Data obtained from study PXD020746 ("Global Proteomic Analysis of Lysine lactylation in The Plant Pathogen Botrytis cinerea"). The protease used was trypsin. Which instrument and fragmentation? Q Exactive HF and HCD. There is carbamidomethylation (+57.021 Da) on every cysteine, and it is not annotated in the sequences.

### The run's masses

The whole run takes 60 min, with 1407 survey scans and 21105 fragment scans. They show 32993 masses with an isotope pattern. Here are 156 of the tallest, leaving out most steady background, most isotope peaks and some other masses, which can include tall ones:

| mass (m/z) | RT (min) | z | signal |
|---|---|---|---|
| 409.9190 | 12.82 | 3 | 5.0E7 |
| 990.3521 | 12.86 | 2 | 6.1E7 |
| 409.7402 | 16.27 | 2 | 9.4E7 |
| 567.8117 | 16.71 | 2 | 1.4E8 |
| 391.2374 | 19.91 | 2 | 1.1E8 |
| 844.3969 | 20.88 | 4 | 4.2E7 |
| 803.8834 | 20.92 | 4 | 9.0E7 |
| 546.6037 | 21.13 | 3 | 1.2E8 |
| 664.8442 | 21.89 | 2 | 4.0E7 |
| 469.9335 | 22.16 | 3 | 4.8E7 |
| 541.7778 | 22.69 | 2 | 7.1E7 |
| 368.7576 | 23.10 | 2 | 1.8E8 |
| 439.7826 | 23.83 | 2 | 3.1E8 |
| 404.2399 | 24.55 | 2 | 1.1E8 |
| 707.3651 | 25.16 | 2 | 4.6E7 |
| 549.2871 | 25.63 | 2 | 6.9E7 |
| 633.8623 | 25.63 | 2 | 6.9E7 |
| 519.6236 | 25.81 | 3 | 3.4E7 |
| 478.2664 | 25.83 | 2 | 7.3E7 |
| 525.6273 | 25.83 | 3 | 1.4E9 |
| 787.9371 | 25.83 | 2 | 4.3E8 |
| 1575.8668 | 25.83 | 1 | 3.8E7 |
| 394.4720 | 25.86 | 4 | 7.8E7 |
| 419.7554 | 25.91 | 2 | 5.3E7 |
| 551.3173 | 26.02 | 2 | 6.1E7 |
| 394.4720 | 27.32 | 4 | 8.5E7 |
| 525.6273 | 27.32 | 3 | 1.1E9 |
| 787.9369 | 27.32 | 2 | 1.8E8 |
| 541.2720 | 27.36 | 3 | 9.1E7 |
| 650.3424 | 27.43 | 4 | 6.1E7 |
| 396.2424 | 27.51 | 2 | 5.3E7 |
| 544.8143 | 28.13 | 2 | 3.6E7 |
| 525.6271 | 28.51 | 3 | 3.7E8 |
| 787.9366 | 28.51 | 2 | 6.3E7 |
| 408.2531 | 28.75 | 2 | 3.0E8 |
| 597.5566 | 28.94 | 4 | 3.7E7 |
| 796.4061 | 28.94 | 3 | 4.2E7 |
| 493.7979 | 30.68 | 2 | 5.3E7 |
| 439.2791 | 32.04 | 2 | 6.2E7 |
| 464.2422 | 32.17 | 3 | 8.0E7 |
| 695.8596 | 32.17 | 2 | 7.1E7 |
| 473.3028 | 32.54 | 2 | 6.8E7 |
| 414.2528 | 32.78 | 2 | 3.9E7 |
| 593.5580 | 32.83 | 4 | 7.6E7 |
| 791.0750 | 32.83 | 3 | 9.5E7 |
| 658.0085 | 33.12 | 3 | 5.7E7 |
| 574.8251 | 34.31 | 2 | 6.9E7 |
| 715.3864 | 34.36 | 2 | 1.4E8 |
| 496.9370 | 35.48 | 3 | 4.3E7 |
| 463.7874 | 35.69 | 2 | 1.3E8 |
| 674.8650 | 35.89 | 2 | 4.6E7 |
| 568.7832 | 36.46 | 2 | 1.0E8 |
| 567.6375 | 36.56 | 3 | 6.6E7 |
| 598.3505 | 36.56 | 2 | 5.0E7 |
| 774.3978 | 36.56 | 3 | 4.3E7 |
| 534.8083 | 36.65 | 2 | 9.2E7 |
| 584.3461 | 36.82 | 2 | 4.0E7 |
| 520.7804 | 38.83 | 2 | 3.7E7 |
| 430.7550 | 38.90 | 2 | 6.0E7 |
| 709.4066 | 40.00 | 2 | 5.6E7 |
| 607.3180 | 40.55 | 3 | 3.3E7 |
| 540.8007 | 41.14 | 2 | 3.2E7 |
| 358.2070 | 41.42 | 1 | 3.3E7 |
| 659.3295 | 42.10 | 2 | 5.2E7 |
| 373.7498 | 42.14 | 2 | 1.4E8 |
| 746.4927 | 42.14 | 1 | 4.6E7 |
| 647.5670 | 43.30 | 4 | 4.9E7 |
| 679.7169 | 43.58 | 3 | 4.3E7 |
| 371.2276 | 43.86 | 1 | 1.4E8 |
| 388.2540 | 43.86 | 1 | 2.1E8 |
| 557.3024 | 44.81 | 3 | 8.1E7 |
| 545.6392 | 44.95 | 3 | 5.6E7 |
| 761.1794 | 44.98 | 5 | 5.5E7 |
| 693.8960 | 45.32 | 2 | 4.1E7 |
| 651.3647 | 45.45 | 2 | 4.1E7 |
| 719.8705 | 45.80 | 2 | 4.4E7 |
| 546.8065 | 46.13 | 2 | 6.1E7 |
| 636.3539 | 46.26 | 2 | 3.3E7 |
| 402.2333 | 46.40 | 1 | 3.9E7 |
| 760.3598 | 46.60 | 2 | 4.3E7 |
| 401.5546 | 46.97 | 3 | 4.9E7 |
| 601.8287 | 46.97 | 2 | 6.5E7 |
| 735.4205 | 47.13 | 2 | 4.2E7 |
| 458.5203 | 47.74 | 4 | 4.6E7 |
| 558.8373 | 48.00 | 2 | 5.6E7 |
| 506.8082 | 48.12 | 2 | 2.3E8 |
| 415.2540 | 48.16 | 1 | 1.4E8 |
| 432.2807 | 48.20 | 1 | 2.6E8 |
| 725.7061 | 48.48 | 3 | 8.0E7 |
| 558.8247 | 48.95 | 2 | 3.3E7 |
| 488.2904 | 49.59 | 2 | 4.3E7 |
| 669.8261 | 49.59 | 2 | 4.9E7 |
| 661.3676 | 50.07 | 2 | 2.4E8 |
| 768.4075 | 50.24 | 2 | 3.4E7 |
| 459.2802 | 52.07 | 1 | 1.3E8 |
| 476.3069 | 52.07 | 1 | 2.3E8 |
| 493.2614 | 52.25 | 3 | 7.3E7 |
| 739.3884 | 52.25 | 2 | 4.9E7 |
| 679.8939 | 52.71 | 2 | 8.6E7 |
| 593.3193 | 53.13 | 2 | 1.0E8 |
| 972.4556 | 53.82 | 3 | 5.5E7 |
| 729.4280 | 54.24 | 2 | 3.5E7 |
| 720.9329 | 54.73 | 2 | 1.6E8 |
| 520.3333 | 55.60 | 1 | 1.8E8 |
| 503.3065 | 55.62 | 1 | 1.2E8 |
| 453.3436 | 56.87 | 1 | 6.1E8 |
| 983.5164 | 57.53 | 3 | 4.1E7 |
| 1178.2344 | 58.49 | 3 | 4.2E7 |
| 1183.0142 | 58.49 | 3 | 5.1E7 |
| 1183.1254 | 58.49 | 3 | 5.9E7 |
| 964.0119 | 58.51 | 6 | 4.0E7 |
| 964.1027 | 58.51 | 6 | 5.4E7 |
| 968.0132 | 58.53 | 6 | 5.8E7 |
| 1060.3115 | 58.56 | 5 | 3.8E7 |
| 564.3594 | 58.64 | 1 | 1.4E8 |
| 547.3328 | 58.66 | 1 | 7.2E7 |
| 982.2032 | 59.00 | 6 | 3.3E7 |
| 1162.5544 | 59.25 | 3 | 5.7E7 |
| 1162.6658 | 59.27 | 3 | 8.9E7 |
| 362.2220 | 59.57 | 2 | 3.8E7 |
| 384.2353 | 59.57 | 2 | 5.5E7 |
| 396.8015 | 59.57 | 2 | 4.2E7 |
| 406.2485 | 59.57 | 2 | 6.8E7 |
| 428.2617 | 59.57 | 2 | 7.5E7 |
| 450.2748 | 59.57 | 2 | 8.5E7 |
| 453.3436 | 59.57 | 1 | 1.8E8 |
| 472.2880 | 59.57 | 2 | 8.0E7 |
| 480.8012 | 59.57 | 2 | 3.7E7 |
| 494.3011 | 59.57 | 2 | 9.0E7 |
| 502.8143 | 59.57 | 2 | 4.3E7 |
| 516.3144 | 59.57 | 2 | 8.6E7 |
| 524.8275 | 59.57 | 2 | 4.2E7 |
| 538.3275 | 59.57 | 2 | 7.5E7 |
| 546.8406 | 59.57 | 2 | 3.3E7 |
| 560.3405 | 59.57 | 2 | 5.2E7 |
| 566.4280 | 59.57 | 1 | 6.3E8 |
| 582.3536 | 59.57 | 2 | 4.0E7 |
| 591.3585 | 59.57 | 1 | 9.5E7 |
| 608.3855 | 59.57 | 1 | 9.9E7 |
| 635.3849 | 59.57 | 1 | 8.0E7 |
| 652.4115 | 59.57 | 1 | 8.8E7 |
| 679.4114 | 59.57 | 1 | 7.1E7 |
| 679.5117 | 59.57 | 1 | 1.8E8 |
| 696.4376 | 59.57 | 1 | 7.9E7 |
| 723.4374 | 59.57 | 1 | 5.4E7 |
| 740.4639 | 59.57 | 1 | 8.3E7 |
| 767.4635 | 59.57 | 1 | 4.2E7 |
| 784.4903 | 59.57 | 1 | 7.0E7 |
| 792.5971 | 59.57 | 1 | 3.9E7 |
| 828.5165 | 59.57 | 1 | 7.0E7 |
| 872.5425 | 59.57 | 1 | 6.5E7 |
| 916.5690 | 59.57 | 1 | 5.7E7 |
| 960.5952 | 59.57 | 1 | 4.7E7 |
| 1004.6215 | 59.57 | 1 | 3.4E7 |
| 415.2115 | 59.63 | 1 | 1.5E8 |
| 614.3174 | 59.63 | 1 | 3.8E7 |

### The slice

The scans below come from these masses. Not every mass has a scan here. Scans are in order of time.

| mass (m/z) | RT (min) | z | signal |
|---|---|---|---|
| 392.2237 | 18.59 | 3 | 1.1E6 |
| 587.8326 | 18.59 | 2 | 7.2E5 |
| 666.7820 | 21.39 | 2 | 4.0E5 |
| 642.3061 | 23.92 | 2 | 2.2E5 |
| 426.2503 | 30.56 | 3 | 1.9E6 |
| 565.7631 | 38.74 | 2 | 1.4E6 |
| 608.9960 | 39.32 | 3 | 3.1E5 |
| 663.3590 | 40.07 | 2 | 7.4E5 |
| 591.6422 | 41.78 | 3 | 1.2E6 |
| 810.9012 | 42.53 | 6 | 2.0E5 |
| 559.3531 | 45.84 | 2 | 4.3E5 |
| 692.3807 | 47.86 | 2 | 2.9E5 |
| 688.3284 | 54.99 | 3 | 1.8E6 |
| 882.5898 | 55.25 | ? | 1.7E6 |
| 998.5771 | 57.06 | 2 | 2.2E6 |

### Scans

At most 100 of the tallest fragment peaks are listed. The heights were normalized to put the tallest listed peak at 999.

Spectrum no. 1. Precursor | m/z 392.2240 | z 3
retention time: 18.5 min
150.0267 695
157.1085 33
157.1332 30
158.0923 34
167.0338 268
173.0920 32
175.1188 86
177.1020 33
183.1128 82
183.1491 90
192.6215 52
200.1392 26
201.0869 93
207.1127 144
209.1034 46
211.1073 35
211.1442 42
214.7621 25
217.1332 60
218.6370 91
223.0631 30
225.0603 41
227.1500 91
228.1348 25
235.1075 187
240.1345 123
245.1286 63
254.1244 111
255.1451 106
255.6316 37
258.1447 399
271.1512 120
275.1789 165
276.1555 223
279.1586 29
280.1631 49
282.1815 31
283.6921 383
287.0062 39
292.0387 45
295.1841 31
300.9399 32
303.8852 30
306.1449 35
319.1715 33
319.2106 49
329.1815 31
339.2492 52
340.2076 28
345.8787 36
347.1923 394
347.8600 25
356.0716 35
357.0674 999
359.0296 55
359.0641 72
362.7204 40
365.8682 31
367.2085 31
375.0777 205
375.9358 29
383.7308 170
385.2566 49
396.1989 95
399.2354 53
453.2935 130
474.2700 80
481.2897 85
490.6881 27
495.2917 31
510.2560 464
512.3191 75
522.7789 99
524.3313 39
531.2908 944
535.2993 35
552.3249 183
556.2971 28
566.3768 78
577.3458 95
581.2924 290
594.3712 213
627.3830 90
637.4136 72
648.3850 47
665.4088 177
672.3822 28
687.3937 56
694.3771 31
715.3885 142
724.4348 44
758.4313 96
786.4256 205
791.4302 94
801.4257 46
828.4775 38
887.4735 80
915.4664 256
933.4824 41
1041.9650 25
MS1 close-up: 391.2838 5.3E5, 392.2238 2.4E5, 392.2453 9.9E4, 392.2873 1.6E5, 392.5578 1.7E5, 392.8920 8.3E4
Ranked matches:
  LNRPLAYAEK [confident, 99%]
Assignments: 192.6215 is b3++, 200.1392 is a2, 211.1073 is b2-NH3, 228.1348 is b2, 255.6316 is y4++, 258.1447 is y2-H2O, 276.1555 is y2, 282.1815 is internal-PLA, 306.1449 is internal-AYA, 329.1815 is y3-H2O, 347.1923 is y3, 367.2085 is b3-NH3, 453.2935 is a4, 474.2700 is y8++, 481.2897 is b4, 510.2560 is y4, 522.7789 is y9-NH3++, 531.2908 is y9++, 566.3768 is a5, 577.3458 is b5-NH3, 581.2924 is y5, 594.3712 is b5, 637.4136 is a6, 648.3850 is b6-NH3, 665.4088 is b6, 694.3771 is y6, 791.4302 is y7, 828.4775 is b7

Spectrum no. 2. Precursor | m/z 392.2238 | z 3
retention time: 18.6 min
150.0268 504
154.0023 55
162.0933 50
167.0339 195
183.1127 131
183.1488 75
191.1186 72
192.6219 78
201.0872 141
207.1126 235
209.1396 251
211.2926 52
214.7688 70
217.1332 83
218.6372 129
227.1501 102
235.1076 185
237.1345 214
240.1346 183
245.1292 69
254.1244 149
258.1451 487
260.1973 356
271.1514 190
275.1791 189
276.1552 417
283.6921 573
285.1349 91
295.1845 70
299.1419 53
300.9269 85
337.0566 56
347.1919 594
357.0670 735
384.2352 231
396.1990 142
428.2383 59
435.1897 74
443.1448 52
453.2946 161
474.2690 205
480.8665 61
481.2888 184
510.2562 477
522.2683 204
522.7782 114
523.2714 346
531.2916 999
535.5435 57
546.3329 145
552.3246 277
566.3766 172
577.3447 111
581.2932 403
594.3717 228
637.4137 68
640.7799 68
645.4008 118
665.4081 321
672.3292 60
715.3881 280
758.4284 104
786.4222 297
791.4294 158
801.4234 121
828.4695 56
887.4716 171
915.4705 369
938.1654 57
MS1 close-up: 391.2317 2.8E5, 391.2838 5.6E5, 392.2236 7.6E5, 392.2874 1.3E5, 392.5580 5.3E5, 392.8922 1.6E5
The same precursor as scan 1 and at about the same time. The peaks in common include scan 1's b7, y2, y3, y4, y5, y7, y8++ and y9++.
Ranked matches:
  LNRPLAYAEK [confident, 99%]
Assignments: 192.6219 is b3++, 258.1451 is y2-H2O, 276.1552 is y2, 347.1919 is y3, 384.2352 is b3, 435.1897 is internal-AYAE, 453.2946 is a4, 474.2690 is y8++, 481.2888 is b4, 510.2562 is y4, 522.7782 is y9-NH3++, 531.2916 is y9++, 566.3766 is a5, 577.3447 is b5-NH3, 581.2932 is y5, 594.3717 is b5, 637.4137 is a6, 665.4081 is b6, 791.4294 is y7, 828.4695 is b7

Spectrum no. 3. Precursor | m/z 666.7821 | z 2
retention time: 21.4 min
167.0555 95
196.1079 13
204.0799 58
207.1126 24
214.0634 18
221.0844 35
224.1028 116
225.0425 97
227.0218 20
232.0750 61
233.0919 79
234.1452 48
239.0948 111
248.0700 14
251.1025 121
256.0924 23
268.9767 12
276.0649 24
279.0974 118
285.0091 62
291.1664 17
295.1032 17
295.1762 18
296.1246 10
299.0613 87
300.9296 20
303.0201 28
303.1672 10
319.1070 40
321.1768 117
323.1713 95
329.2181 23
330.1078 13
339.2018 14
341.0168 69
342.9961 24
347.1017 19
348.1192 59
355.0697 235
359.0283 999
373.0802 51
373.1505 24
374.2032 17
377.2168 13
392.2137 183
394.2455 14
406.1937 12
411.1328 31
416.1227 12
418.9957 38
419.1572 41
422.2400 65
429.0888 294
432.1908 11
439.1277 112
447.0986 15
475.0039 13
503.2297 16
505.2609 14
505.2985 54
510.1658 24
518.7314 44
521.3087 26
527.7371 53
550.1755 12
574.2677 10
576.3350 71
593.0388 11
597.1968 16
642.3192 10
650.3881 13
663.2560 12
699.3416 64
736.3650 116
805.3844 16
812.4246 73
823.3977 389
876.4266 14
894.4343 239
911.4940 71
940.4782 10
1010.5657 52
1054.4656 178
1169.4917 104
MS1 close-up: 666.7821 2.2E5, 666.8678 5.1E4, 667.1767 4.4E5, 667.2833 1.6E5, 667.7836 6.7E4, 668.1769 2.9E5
Ranked matches:
  YDCASCAIASSK [confident, 99%]
Assignments: 234.1452 is y2, 251.1025 is a2, 279.0974 is b2, 303.1672 is y3-H2O, 319.1070 is internal-CAS, 321.1768 is y3, 347.1017 is internal-DCA, 374.2032 is y4-H2O, 392.2137 is y4, 411.1328 is a3, 432.1908 is internal-SCAI, 439.1277 is b3, 505.2985 is y5, 510.1658 is b4, 518.7314 is y10-H2O++, 527.7371 is y10++, 576.3350 is y6, 597.1968 is b5, 736.3650 is y7, 805.3844 is y8-H2O, 823.3977 is y8, 876.4266 is y9-H2O, 894.4343 is y9, 1054.4656 is y10, 1169.4917 is y11

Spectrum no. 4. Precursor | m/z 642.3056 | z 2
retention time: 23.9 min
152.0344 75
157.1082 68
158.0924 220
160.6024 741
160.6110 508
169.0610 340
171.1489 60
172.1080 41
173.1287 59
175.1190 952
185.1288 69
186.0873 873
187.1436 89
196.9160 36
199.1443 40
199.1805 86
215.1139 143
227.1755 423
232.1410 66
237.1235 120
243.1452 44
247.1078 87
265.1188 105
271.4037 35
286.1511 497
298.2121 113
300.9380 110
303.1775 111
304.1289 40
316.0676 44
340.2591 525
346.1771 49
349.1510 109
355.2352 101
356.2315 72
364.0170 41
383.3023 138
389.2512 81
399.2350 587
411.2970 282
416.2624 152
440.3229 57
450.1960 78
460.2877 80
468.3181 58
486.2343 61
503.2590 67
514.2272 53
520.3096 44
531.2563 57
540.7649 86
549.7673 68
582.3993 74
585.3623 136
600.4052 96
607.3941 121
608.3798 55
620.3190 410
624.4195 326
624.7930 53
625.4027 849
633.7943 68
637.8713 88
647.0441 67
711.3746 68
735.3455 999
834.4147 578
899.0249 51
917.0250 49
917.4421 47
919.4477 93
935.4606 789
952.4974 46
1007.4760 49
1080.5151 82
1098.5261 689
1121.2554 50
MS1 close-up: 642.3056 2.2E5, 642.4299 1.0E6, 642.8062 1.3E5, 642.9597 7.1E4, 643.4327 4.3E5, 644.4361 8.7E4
Ranked matches:
  GQYTVDCAK[+86.0368]R [probable, 90%]
Assignments: 157.1082 is y1-H2O, 158.0924 is a2, 169.0610 is b2-NH3, 175.1190 is y1, 186.0873 is b2, 237.1235 is internal-YT-CO, 247.1078 is internal-YT-H2O, 265.1188 is internal-YT, 349.1510 is b3, 389.2512 is y2, 450.1960 is b4, 460.2877 is y3, 531.2563 is b5-H2O, 540.7649 is y8-H2O++, 549.7673 is y8++, 620.3190 is y4, 633.7943 is prec-NH3++, 735.3455 is y5, 834.4147 is y6, 935.4606 is y7, 1080.5151 is y8-H2O, 1098.5261 is y8

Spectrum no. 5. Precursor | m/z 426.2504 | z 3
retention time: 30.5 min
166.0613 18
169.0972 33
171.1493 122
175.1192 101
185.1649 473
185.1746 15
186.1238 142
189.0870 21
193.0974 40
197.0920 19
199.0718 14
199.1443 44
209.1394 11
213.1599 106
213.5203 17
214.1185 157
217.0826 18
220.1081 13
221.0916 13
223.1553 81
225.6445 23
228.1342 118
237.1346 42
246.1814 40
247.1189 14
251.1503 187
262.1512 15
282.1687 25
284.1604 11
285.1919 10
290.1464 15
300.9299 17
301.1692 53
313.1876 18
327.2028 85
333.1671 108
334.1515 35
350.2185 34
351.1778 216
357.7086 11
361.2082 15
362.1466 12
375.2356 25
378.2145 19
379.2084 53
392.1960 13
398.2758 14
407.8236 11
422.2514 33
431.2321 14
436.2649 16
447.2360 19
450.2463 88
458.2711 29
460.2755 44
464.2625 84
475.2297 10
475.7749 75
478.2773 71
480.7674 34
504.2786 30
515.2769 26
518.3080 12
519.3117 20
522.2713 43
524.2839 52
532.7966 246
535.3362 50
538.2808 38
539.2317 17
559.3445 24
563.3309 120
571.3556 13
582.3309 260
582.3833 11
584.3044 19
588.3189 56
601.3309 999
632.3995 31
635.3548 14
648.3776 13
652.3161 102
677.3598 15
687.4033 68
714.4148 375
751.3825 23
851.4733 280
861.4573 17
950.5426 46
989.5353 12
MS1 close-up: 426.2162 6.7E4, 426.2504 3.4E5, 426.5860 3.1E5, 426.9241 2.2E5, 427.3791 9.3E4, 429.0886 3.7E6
Ranked matches:
  IVNVHLPK[+86.0368]DR [probable, 90%]
Assignments: 175.1192 is y1, 185.1649 is a2, 186.1238 is internal-VN-CO, 209.1394 is internal-VH-CO, 213.1599 is b2, 214.1185 is internal-VN, 223.1553 is internal-HL-CO, 237.1346 is internal-VH, 251.1503 is internal-HL, 282.1687 is b5++, 290.1464 is y2, 301.1692 is y4++, 313.1876 is internal-VNV, 327.2028 is b3, 350.2185 is internal-VHL, 351.1778 is internal-NVH, 357.7086 is y5++, 450.2463 is internal-VNVH, 464.2625 is internal-NVHL, 475.7749 is y7++, 504.2786 is y3, 524.2839 is y8-NH3++, 532.7966 is y8++, 535.3362 is a5, 563.3309 is b5, 582.3309 is y9++, 584.3044 is y4-NH3, 601.3309 is y4, 714.4148 is y5, 851.4733 is y6, 950.5426 is y7

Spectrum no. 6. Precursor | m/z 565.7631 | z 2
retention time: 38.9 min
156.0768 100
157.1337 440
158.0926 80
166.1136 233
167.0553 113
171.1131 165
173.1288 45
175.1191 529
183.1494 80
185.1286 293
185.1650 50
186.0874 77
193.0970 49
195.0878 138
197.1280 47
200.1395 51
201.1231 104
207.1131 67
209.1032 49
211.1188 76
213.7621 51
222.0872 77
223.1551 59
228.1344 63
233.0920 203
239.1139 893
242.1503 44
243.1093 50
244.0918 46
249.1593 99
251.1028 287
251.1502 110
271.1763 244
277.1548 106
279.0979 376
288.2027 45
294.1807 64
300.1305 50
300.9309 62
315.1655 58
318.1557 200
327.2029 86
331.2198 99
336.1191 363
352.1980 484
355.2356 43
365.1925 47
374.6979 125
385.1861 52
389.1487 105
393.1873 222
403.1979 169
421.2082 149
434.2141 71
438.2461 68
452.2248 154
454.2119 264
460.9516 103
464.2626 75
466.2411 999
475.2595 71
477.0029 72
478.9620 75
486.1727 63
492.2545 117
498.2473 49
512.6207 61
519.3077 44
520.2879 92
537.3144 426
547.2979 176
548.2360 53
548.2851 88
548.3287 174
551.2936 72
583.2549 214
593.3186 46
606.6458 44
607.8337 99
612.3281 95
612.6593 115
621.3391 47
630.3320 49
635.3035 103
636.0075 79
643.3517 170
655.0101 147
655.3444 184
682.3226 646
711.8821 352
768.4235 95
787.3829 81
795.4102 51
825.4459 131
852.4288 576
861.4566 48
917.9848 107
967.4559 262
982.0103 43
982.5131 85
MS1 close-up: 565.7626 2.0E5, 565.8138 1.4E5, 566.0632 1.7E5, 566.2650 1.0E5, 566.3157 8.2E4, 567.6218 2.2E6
Ranked matches:
  YDGIVECFK [confident, 99%]
Assignments: 251.1028 is a2, 277.1548 is y2-NH3, 279.0979 is b2, 294.1807 is y2, 336.1191 is b3, 389.1487 is internal-VEC, 454.2119 is y3, 583.2549 is y4, 682.3226 is y5, 795.4102 is y6, 852.4288 is y7, 967.4559 is y8

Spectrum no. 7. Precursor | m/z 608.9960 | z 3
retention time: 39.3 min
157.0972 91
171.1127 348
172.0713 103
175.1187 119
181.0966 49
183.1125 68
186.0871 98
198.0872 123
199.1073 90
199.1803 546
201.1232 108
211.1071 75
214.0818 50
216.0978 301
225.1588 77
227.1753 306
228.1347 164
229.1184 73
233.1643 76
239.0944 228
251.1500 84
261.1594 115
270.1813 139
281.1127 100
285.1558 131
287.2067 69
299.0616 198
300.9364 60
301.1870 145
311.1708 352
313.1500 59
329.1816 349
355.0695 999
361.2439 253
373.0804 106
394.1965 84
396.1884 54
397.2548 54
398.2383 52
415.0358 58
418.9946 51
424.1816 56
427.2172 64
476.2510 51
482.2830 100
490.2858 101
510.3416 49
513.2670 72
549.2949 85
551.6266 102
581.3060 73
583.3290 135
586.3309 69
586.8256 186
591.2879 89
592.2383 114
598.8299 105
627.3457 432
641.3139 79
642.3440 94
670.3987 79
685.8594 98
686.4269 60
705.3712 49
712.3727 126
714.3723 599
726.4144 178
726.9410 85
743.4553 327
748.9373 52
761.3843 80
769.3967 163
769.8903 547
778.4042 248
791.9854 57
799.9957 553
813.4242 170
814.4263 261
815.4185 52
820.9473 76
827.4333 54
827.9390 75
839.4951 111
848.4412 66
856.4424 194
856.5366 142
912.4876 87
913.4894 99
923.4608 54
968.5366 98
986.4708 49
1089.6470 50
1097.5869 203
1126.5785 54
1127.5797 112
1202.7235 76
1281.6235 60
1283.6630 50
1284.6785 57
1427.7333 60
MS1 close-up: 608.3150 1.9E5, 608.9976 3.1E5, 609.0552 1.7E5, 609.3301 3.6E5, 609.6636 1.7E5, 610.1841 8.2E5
Ranked matches:
  LGVQGSSVEELVHEK[+86.0368]K [possible, 50%]
  LGVQGSSVEELVHEKK[+86.0368] [unlikely, 35%]
These differ only in where the modification sits.
Assignments (first sequence): 171.1127 is b2, 270.1813 is b3, 285.1558 is internal-GVQ, 361.2439 is y2, 398.2383 is b4, 490.2858 is y3, 549.2949 is y8++, 598.8299 is y9++, 627.3457 is y4, 642.3440 is y10++, 685.8594 is y11++, 705.3712 is y12-H2O++, 714.3723 is y12++, 726.4144 is y5, 769.3967 is y13-H2O++, 769.8903 is y13-NH3++, 778.4042 is y13++, 827.9390 is y14++, 839.4951 is y6, 856.4424 is y15++, 968.5366 is y7, 986.4708 is b10, 1097.5869 is y8, 1427.7333 is y12

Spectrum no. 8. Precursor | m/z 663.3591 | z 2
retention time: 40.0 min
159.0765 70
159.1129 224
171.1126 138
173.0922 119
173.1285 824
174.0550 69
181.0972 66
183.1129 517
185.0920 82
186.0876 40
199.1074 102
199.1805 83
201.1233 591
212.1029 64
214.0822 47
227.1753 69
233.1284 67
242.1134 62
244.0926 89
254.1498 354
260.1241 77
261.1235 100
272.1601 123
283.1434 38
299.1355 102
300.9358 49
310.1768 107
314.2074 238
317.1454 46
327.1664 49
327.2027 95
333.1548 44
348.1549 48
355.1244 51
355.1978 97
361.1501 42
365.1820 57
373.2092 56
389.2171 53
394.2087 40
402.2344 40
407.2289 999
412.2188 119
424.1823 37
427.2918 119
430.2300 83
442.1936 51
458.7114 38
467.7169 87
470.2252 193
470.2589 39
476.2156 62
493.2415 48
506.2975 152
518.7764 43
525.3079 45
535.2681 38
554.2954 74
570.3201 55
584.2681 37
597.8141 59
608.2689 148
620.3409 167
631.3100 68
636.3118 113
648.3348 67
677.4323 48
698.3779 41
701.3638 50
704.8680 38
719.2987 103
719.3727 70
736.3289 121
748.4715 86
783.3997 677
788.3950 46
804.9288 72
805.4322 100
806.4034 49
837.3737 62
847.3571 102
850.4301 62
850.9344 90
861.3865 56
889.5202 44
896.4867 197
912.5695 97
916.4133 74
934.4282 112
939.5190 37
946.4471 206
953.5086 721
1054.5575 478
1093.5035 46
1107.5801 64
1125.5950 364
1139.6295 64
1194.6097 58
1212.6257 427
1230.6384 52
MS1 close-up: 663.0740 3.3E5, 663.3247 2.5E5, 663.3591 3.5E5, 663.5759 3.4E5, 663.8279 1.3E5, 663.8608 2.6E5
Ranked matches:
  ISATGLYNVPYK [confident, 99%]
Assignments: 159.0765 is internal-SA, 171.1126 is internal-GL, 173.0922 is internal-AT, 173.1285 is a2, 183.1129 is b2-H2O, 201.1233 is b2, 233.1284 is internal-PY-CO, 242.1134 is internal-SAT-H2O, 254.1498 is b3-H2O, 260.1241 is internal-SAT, 261.1235 is internal-PY, 272.1601 is b3, 310.1768 is y2, 317.1454 is internal-SATG, 355.1978 is b4-H2O, 373.2092 is b4, 389.2171 is y3-H2O, 402.2344 is a5, 407.2289 is y3, 412.2188 is b5-H2O, 430.2300 is b5, 506.2975 is y4, 518.7764 is y9-H2O++, 525.3079 is b6-H2O, 554.2954 is y10-H2O++, 597.8141 is y11-H2O++, 620.3409 is y5, 783.3997 is y6, 896.4867 is y7, 953.5086 is y8, 1054.5575 is y9, 1107.5801 is y10-H2O, 1125.5950 is y10, 1194.6097 is y11-H2O, 1212.6257 is y11

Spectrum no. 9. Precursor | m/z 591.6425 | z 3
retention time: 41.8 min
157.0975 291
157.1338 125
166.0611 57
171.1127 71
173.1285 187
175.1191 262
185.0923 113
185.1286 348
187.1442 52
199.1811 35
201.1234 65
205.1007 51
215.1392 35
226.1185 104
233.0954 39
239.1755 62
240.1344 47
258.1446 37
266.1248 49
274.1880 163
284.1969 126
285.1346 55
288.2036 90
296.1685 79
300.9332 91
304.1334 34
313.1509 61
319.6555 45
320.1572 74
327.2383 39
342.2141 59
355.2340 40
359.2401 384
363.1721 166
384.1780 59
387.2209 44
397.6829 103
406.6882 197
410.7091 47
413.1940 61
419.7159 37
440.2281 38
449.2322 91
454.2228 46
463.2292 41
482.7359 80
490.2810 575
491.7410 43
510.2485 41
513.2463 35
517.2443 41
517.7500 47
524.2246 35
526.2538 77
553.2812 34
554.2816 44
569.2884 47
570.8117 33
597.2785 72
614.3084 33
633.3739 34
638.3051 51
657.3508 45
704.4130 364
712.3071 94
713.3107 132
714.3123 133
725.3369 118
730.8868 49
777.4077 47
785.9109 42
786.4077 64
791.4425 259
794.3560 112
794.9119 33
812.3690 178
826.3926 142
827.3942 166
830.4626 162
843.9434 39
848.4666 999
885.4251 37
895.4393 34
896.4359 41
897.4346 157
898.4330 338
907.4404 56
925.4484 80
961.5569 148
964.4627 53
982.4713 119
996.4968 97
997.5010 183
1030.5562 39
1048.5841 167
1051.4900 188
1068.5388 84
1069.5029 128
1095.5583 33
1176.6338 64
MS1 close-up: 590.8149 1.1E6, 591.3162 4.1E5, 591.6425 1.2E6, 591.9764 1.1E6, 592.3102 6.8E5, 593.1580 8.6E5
Ranked matches:
  SPQFHQSLGSLTMAIR [confident, 99%]
Assignments: 157.0975 is a2, 171.1127 is internal-LG, 173.1285 is internal-SL-CO, 175.1191 is y1, 185.0923 is b2, 187.1442 is internal-LT-CO, 201.1234 is internal-SL, 205.1007 is internal-TM-CO, 215.1392 is internal-LT, 226.1185 is internal-PQ, 233.0954 is internal-TM, 240.1344 is internal-SLG-H2O, 258.1446 is internal-SLG, 266.1248 is internal-HQ, 285.1346 is internal-FH, 288.2036 is y2, 296.1685 is y5++, 304.1334 is internal-TMA, 313.1509 is b3, 342.2141 is y3-NH3, 359.2401 is y3, 363.1721 is b6++, 387.2209 is y7-H2O++, 397.6829 is b7-H2O++, 406.6882 is b7++, 413.1940 is internal-QFH, 454.2228 is b8-H2O++, 463.2292 is b8++, 482.7359 is b9-H2O++, 490.2810 is y4, 491.7410 is b9++, 510.2485 is internal-PQFH, 526.2538 is b10-H2O++, 597.2785 is b5, 638.3051 is internal-PQFHQ, 657.3508 is y12++, 704.4130 is y6, 725.3369 is b6, 730.8868 is y13++, 785.9109 is y14-H2O++, 786.4077 is y14-NH3++, 791.4425 is y7, 794.3560 is b7-H2O, 794.9119 is y14++, 812.3690 is b7, 830.4626 is y8-H2O, 848.4666 is y8, 907.4404 is b8-H2O, 925.4484 is b8, 961.5569 is y9, 964.4627 is b9-H2O, 982.4713 is b9, 1048.5841 is y10, 1051.4900 is b10-H2O, 1069.5029 is b10, 1176.6338 is y11
Likely also present: IAVAICYDVR (2+), giving 185.1286 is b2, 274.1880 is y2, 284.1969 is b3, 355.2340 is b4, 712.3071 is y5, 896.4359 is y7

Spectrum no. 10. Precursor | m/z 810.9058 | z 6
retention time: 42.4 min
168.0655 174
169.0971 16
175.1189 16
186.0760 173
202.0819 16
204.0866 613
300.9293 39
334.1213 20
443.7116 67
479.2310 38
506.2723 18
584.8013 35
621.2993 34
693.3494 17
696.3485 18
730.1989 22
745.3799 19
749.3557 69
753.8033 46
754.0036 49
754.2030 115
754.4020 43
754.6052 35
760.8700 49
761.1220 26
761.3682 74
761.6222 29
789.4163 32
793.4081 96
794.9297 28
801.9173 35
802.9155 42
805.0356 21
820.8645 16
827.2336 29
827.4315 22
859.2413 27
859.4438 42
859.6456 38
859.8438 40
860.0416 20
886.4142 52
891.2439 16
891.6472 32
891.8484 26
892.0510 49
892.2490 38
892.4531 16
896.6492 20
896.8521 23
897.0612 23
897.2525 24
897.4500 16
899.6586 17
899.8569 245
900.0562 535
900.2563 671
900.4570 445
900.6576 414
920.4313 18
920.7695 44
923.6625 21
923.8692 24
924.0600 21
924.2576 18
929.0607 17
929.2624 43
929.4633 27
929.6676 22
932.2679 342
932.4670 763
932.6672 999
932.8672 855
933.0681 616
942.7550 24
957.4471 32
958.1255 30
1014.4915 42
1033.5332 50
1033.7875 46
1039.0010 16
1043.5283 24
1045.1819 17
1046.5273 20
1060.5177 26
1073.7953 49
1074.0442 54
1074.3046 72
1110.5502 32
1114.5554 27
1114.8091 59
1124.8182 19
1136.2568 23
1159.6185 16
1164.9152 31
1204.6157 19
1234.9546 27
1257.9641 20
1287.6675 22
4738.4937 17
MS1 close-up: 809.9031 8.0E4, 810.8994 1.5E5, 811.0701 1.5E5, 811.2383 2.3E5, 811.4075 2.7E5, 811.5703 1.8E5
Ranked matches: no reliable match

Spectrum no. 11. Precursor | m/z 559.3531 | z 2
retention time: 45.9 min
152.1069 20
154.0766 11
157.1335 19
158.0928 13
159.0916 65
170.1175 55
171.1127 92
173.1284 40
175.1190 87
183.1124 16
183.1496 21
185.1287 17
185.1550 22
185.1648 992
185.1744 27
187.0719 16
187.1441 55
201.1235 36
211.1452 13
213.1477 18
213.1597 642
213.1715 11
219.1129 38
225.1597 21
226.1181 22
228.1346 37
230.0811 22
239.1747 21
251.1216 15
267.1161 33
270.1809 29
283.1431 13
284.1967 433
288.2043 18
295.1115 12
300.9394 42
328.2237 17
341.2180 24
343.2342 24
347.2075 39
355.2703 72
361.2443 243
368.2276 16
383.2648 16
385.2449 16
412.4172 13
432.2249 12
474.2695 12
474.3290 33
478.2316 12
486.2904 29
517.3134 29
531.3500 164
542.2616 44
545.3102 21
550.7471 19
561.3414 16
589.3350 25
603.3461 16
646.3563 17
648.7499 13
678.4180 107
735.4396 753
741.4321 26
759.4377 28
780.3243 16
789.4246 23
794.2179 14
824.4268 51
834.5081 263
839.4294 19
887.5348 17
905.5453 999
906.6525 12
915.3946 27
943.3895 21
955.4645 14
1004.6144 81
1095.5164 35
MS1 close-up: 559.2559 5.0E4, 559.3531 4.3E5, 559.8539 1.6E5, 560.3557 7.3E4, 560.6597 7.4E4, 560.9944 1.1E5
Ranked matches:
  LVAVGFGIK[+86.0368]K [probable, 85%]
  LVAVGFGIKK[+86.0368] [unlikely, 5%]
These differ only in where the modification sits.
Assignments (first sequence): 171.1127 is internal-VA, 185.1648 is a2, 213.1597 is b2, 228.1346 is internal-AVG, 270.1809 is internal-VAV, 284.1967 is b3, 328.2237 is internal-IK[+86.0368], 343.2342 is y2-H2O, 355.2703 is a4, 361.2443 is y2, 368.2276 is y6++, 383.2648 is b4, 385.2449 is internal-GIK[+86.0368], 474.3290 is y3, 531.3500 is y4, 678.4180 is y5, 735.4396 is y6, 834.5081 is y7, 905.5453 is y8, 1004.6144 is y9

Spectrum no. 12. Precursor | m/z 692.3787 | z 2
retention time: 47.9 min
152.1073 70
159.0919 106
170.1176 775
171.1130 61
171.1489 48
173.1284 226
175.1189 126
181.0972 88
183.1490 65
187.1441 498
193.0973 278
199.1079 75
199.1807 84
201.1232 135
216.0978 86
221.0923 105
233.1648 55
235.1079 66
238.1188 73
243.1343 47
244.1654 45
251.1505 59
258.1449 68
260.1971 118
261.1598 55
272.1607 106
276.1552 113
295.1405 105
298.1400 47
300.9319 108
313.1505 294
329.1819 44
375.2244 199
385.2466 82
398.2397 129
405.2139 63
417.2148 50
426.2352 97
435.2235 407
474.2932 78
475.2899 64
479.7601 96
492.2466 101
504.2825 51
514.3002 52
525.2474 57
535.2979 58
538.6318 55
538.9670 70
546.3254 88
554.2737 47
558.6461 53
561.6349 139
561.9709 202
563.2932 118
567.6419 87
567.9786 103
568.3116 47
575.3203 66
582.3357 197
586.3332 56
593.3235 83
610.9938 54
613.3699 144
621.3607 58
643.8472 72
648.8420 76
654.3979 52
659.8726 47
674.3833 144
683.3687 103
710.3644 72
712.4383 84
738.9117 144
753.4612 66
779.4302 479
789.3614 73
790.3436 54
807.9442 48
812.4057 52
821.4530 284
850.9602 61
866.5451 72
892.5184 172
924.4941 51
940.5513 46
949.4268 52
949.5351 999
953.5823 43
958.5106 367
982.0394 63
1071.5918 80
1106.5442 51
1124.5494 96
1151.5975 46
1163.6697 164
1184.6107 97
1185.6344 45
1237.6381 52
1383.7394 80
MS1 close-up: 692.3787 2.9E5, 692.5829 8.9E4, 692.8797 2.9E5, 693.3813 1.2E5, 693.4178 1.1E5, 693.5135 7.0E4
Ranked matches:
  PTNIHFQASQIK [probable, 90%]
Assignments: 171.1130 is a2, 181.0972 is b2-H2O, 199.1079 is b2, 260.1971 is y2, 295.1405 is b3-H2O, 313.1505 is b3, 329.1819 is y6-NH3++, 398.2397 is a4, 426.2352 is b4, 475.2899 is y4, 479.7601 is y8++, 535.2979 is a5, 546.3254 is y5, 563.2932 is b5, 593.3235 is y10++, 643.8472 is y11++, 674.3833 is y6, 683.3687 is prec-H2O++, 710.3644 is b6, 821.4530 is y7, 958.5106 is y8, 1071.5918 is y9, 1106.5442 is b10-H2O, 1124.5494 is b10, 1185.6344 is y10, 1237.6381 is b11, 1383.7394 is prec

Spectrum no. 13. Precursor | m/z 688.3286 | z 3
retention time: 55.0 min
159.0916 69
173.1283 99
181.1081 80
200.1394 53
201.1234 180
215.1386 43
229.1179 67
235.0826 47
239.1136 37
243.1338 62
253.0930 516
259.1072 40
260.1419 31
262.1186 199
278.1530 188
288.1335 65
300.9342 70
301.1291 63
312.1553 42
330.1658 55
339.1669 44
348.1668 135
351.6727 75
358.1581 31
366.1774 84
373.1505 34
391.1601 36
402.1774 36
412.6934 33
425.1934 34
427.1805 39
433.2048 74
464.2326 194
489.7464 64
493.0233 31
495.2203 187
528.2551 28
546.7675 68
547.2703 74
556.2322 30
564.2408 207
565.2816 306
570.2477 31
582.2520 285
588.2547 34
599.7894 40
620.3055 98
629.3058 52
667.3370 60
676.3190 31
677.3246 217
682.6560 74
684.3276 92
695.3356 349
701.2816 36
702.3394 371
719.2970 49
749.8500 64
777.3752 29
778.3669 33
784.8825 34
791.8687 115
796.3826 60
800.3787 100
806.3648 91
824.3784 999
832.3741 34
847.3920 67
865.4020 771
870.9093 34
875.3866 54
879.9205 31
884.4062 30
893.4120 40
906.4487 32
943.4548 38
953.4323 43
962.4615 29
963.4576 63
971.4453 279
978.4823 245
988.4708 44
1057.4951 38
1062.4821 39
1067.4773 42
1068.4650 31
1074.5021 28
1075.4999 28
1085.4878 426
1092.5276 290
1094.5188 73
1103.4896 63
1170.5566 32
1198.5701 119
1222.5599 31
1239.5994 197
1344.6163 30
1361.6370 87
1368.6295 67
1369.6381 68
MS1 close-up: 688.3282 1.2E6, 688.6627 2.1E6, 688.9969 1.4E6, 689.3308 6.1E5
Ranked matches:
  HDLESLEFNIYHTWMK [confident, 99%]
Assignments: 159.0916 is immonium W, 173.1283 is internal-SL-CO, 201.1234 is internal-SL, 215.1386 is internal-LE-CO, 229.1179 is internal-DL, 235.0826 is b2-H2O, 239.1136 is internal-HT, 243.1338 is internal-LE, 253.0930 is b2, 260.1419 is y2-H2O, 262.1186 is internal-FN, 278.1530 is y2, 288.1335 is internal-TW, 301.1291 is internal-YH, 312.1553 is internal-LES-H2O, 330.1658 is internal-LES, 339.1669 is b6-H2O++, 351.6727 is y5++, 358.1581 is internal-DLE, 366.1774 is b3, 373.1505 is internal-EFN-H2O, 391.1601 is internal-EFN, 402.1774 is internal-YHT, 412.6934 is b7++, 425.1934 is internal-HTW, 433.2048 is y6++, 464.2326 is y3, 489.7464 is y7++, 495.2203 is b4, 528.2551 is internal-NIYH, 546.7675 is y8++, 547.2703 is y4-H2O, 556.2322 is internal-HTWM, 564.2408 is b5-H2O, 565.2816 is y4, 582.2520 is b5, 588.2547 is internal-YHTW, 599.7894 is b10++, 620.3055 is y9++, 667.3370 is a6, 677.3246 is b6-H2O, 682.6560 is prec-NH3+++, 684.3276 is y5-H2O, 695.3356 is b6, 702.3394 is y5, 749.8500 is b12++, 784.8825 is y12++, 791.8687 is b13-NH3++, 796.3826 is a7, 800.3787 is b13++, 806.3648 is b7-H2O, 824.3784 is b7, 847.3920 is y6-H2O, 865.4020 is y6, 884.4062 is b14-H2O++, 893.4120 is b14++, 943.4548 is a8, 953.4323 is b8-H2O, 963.4576 is y15++, 971.4453 is b8, 978.4823 is y7, 1057.4951 is a9, 1067.4773 is b9-H2O, 1068.4650 is b9-NH3, 1075.4999 is y8-NH3, 1085.4878 is b9, 1092.5276 is y8, 1198.5701 is b10, 1222.5599 is y9-NH3, 1239.5994 is y9, 1344.6163 is b11-NH3, 1361.6370 is b11, 1368.6295 is y10, 1369.6381 is y10 iso1

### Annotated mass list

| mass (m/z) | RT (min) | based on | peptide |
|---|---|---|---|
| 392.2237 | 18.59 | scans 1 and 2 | LNRPLAYAEK |
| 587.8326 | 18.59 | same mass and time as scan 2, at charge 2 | LNRPLAYAEK |
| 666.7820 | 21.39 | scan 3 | YDCASCAIASSK |
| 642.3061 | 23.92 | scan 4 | GQYTVDCAK[+86.0368]R |
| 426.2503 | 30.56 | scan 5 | IVNVHLPK[+86.0368]DR |
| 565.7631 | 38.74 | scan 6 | YDGIVECFK |
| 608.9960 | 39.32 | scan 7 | LGVQGSSVEELVHEK[+86.0368]K (site uncertain) |
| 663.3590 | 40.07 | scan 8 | ISATGLYNVPYK |
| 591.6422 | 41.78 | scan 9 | SPQFHQSLGSLTMAIR |
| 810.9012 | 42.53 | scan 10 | unknown |
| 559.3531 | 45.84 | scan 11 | LVAVGFGIK[+86.0368]K (site uncertain) |
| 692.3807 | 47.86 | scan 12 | PTNIHFQASQIK |
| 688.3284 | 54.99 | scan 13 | HDLESLEFNIYHTWMK |
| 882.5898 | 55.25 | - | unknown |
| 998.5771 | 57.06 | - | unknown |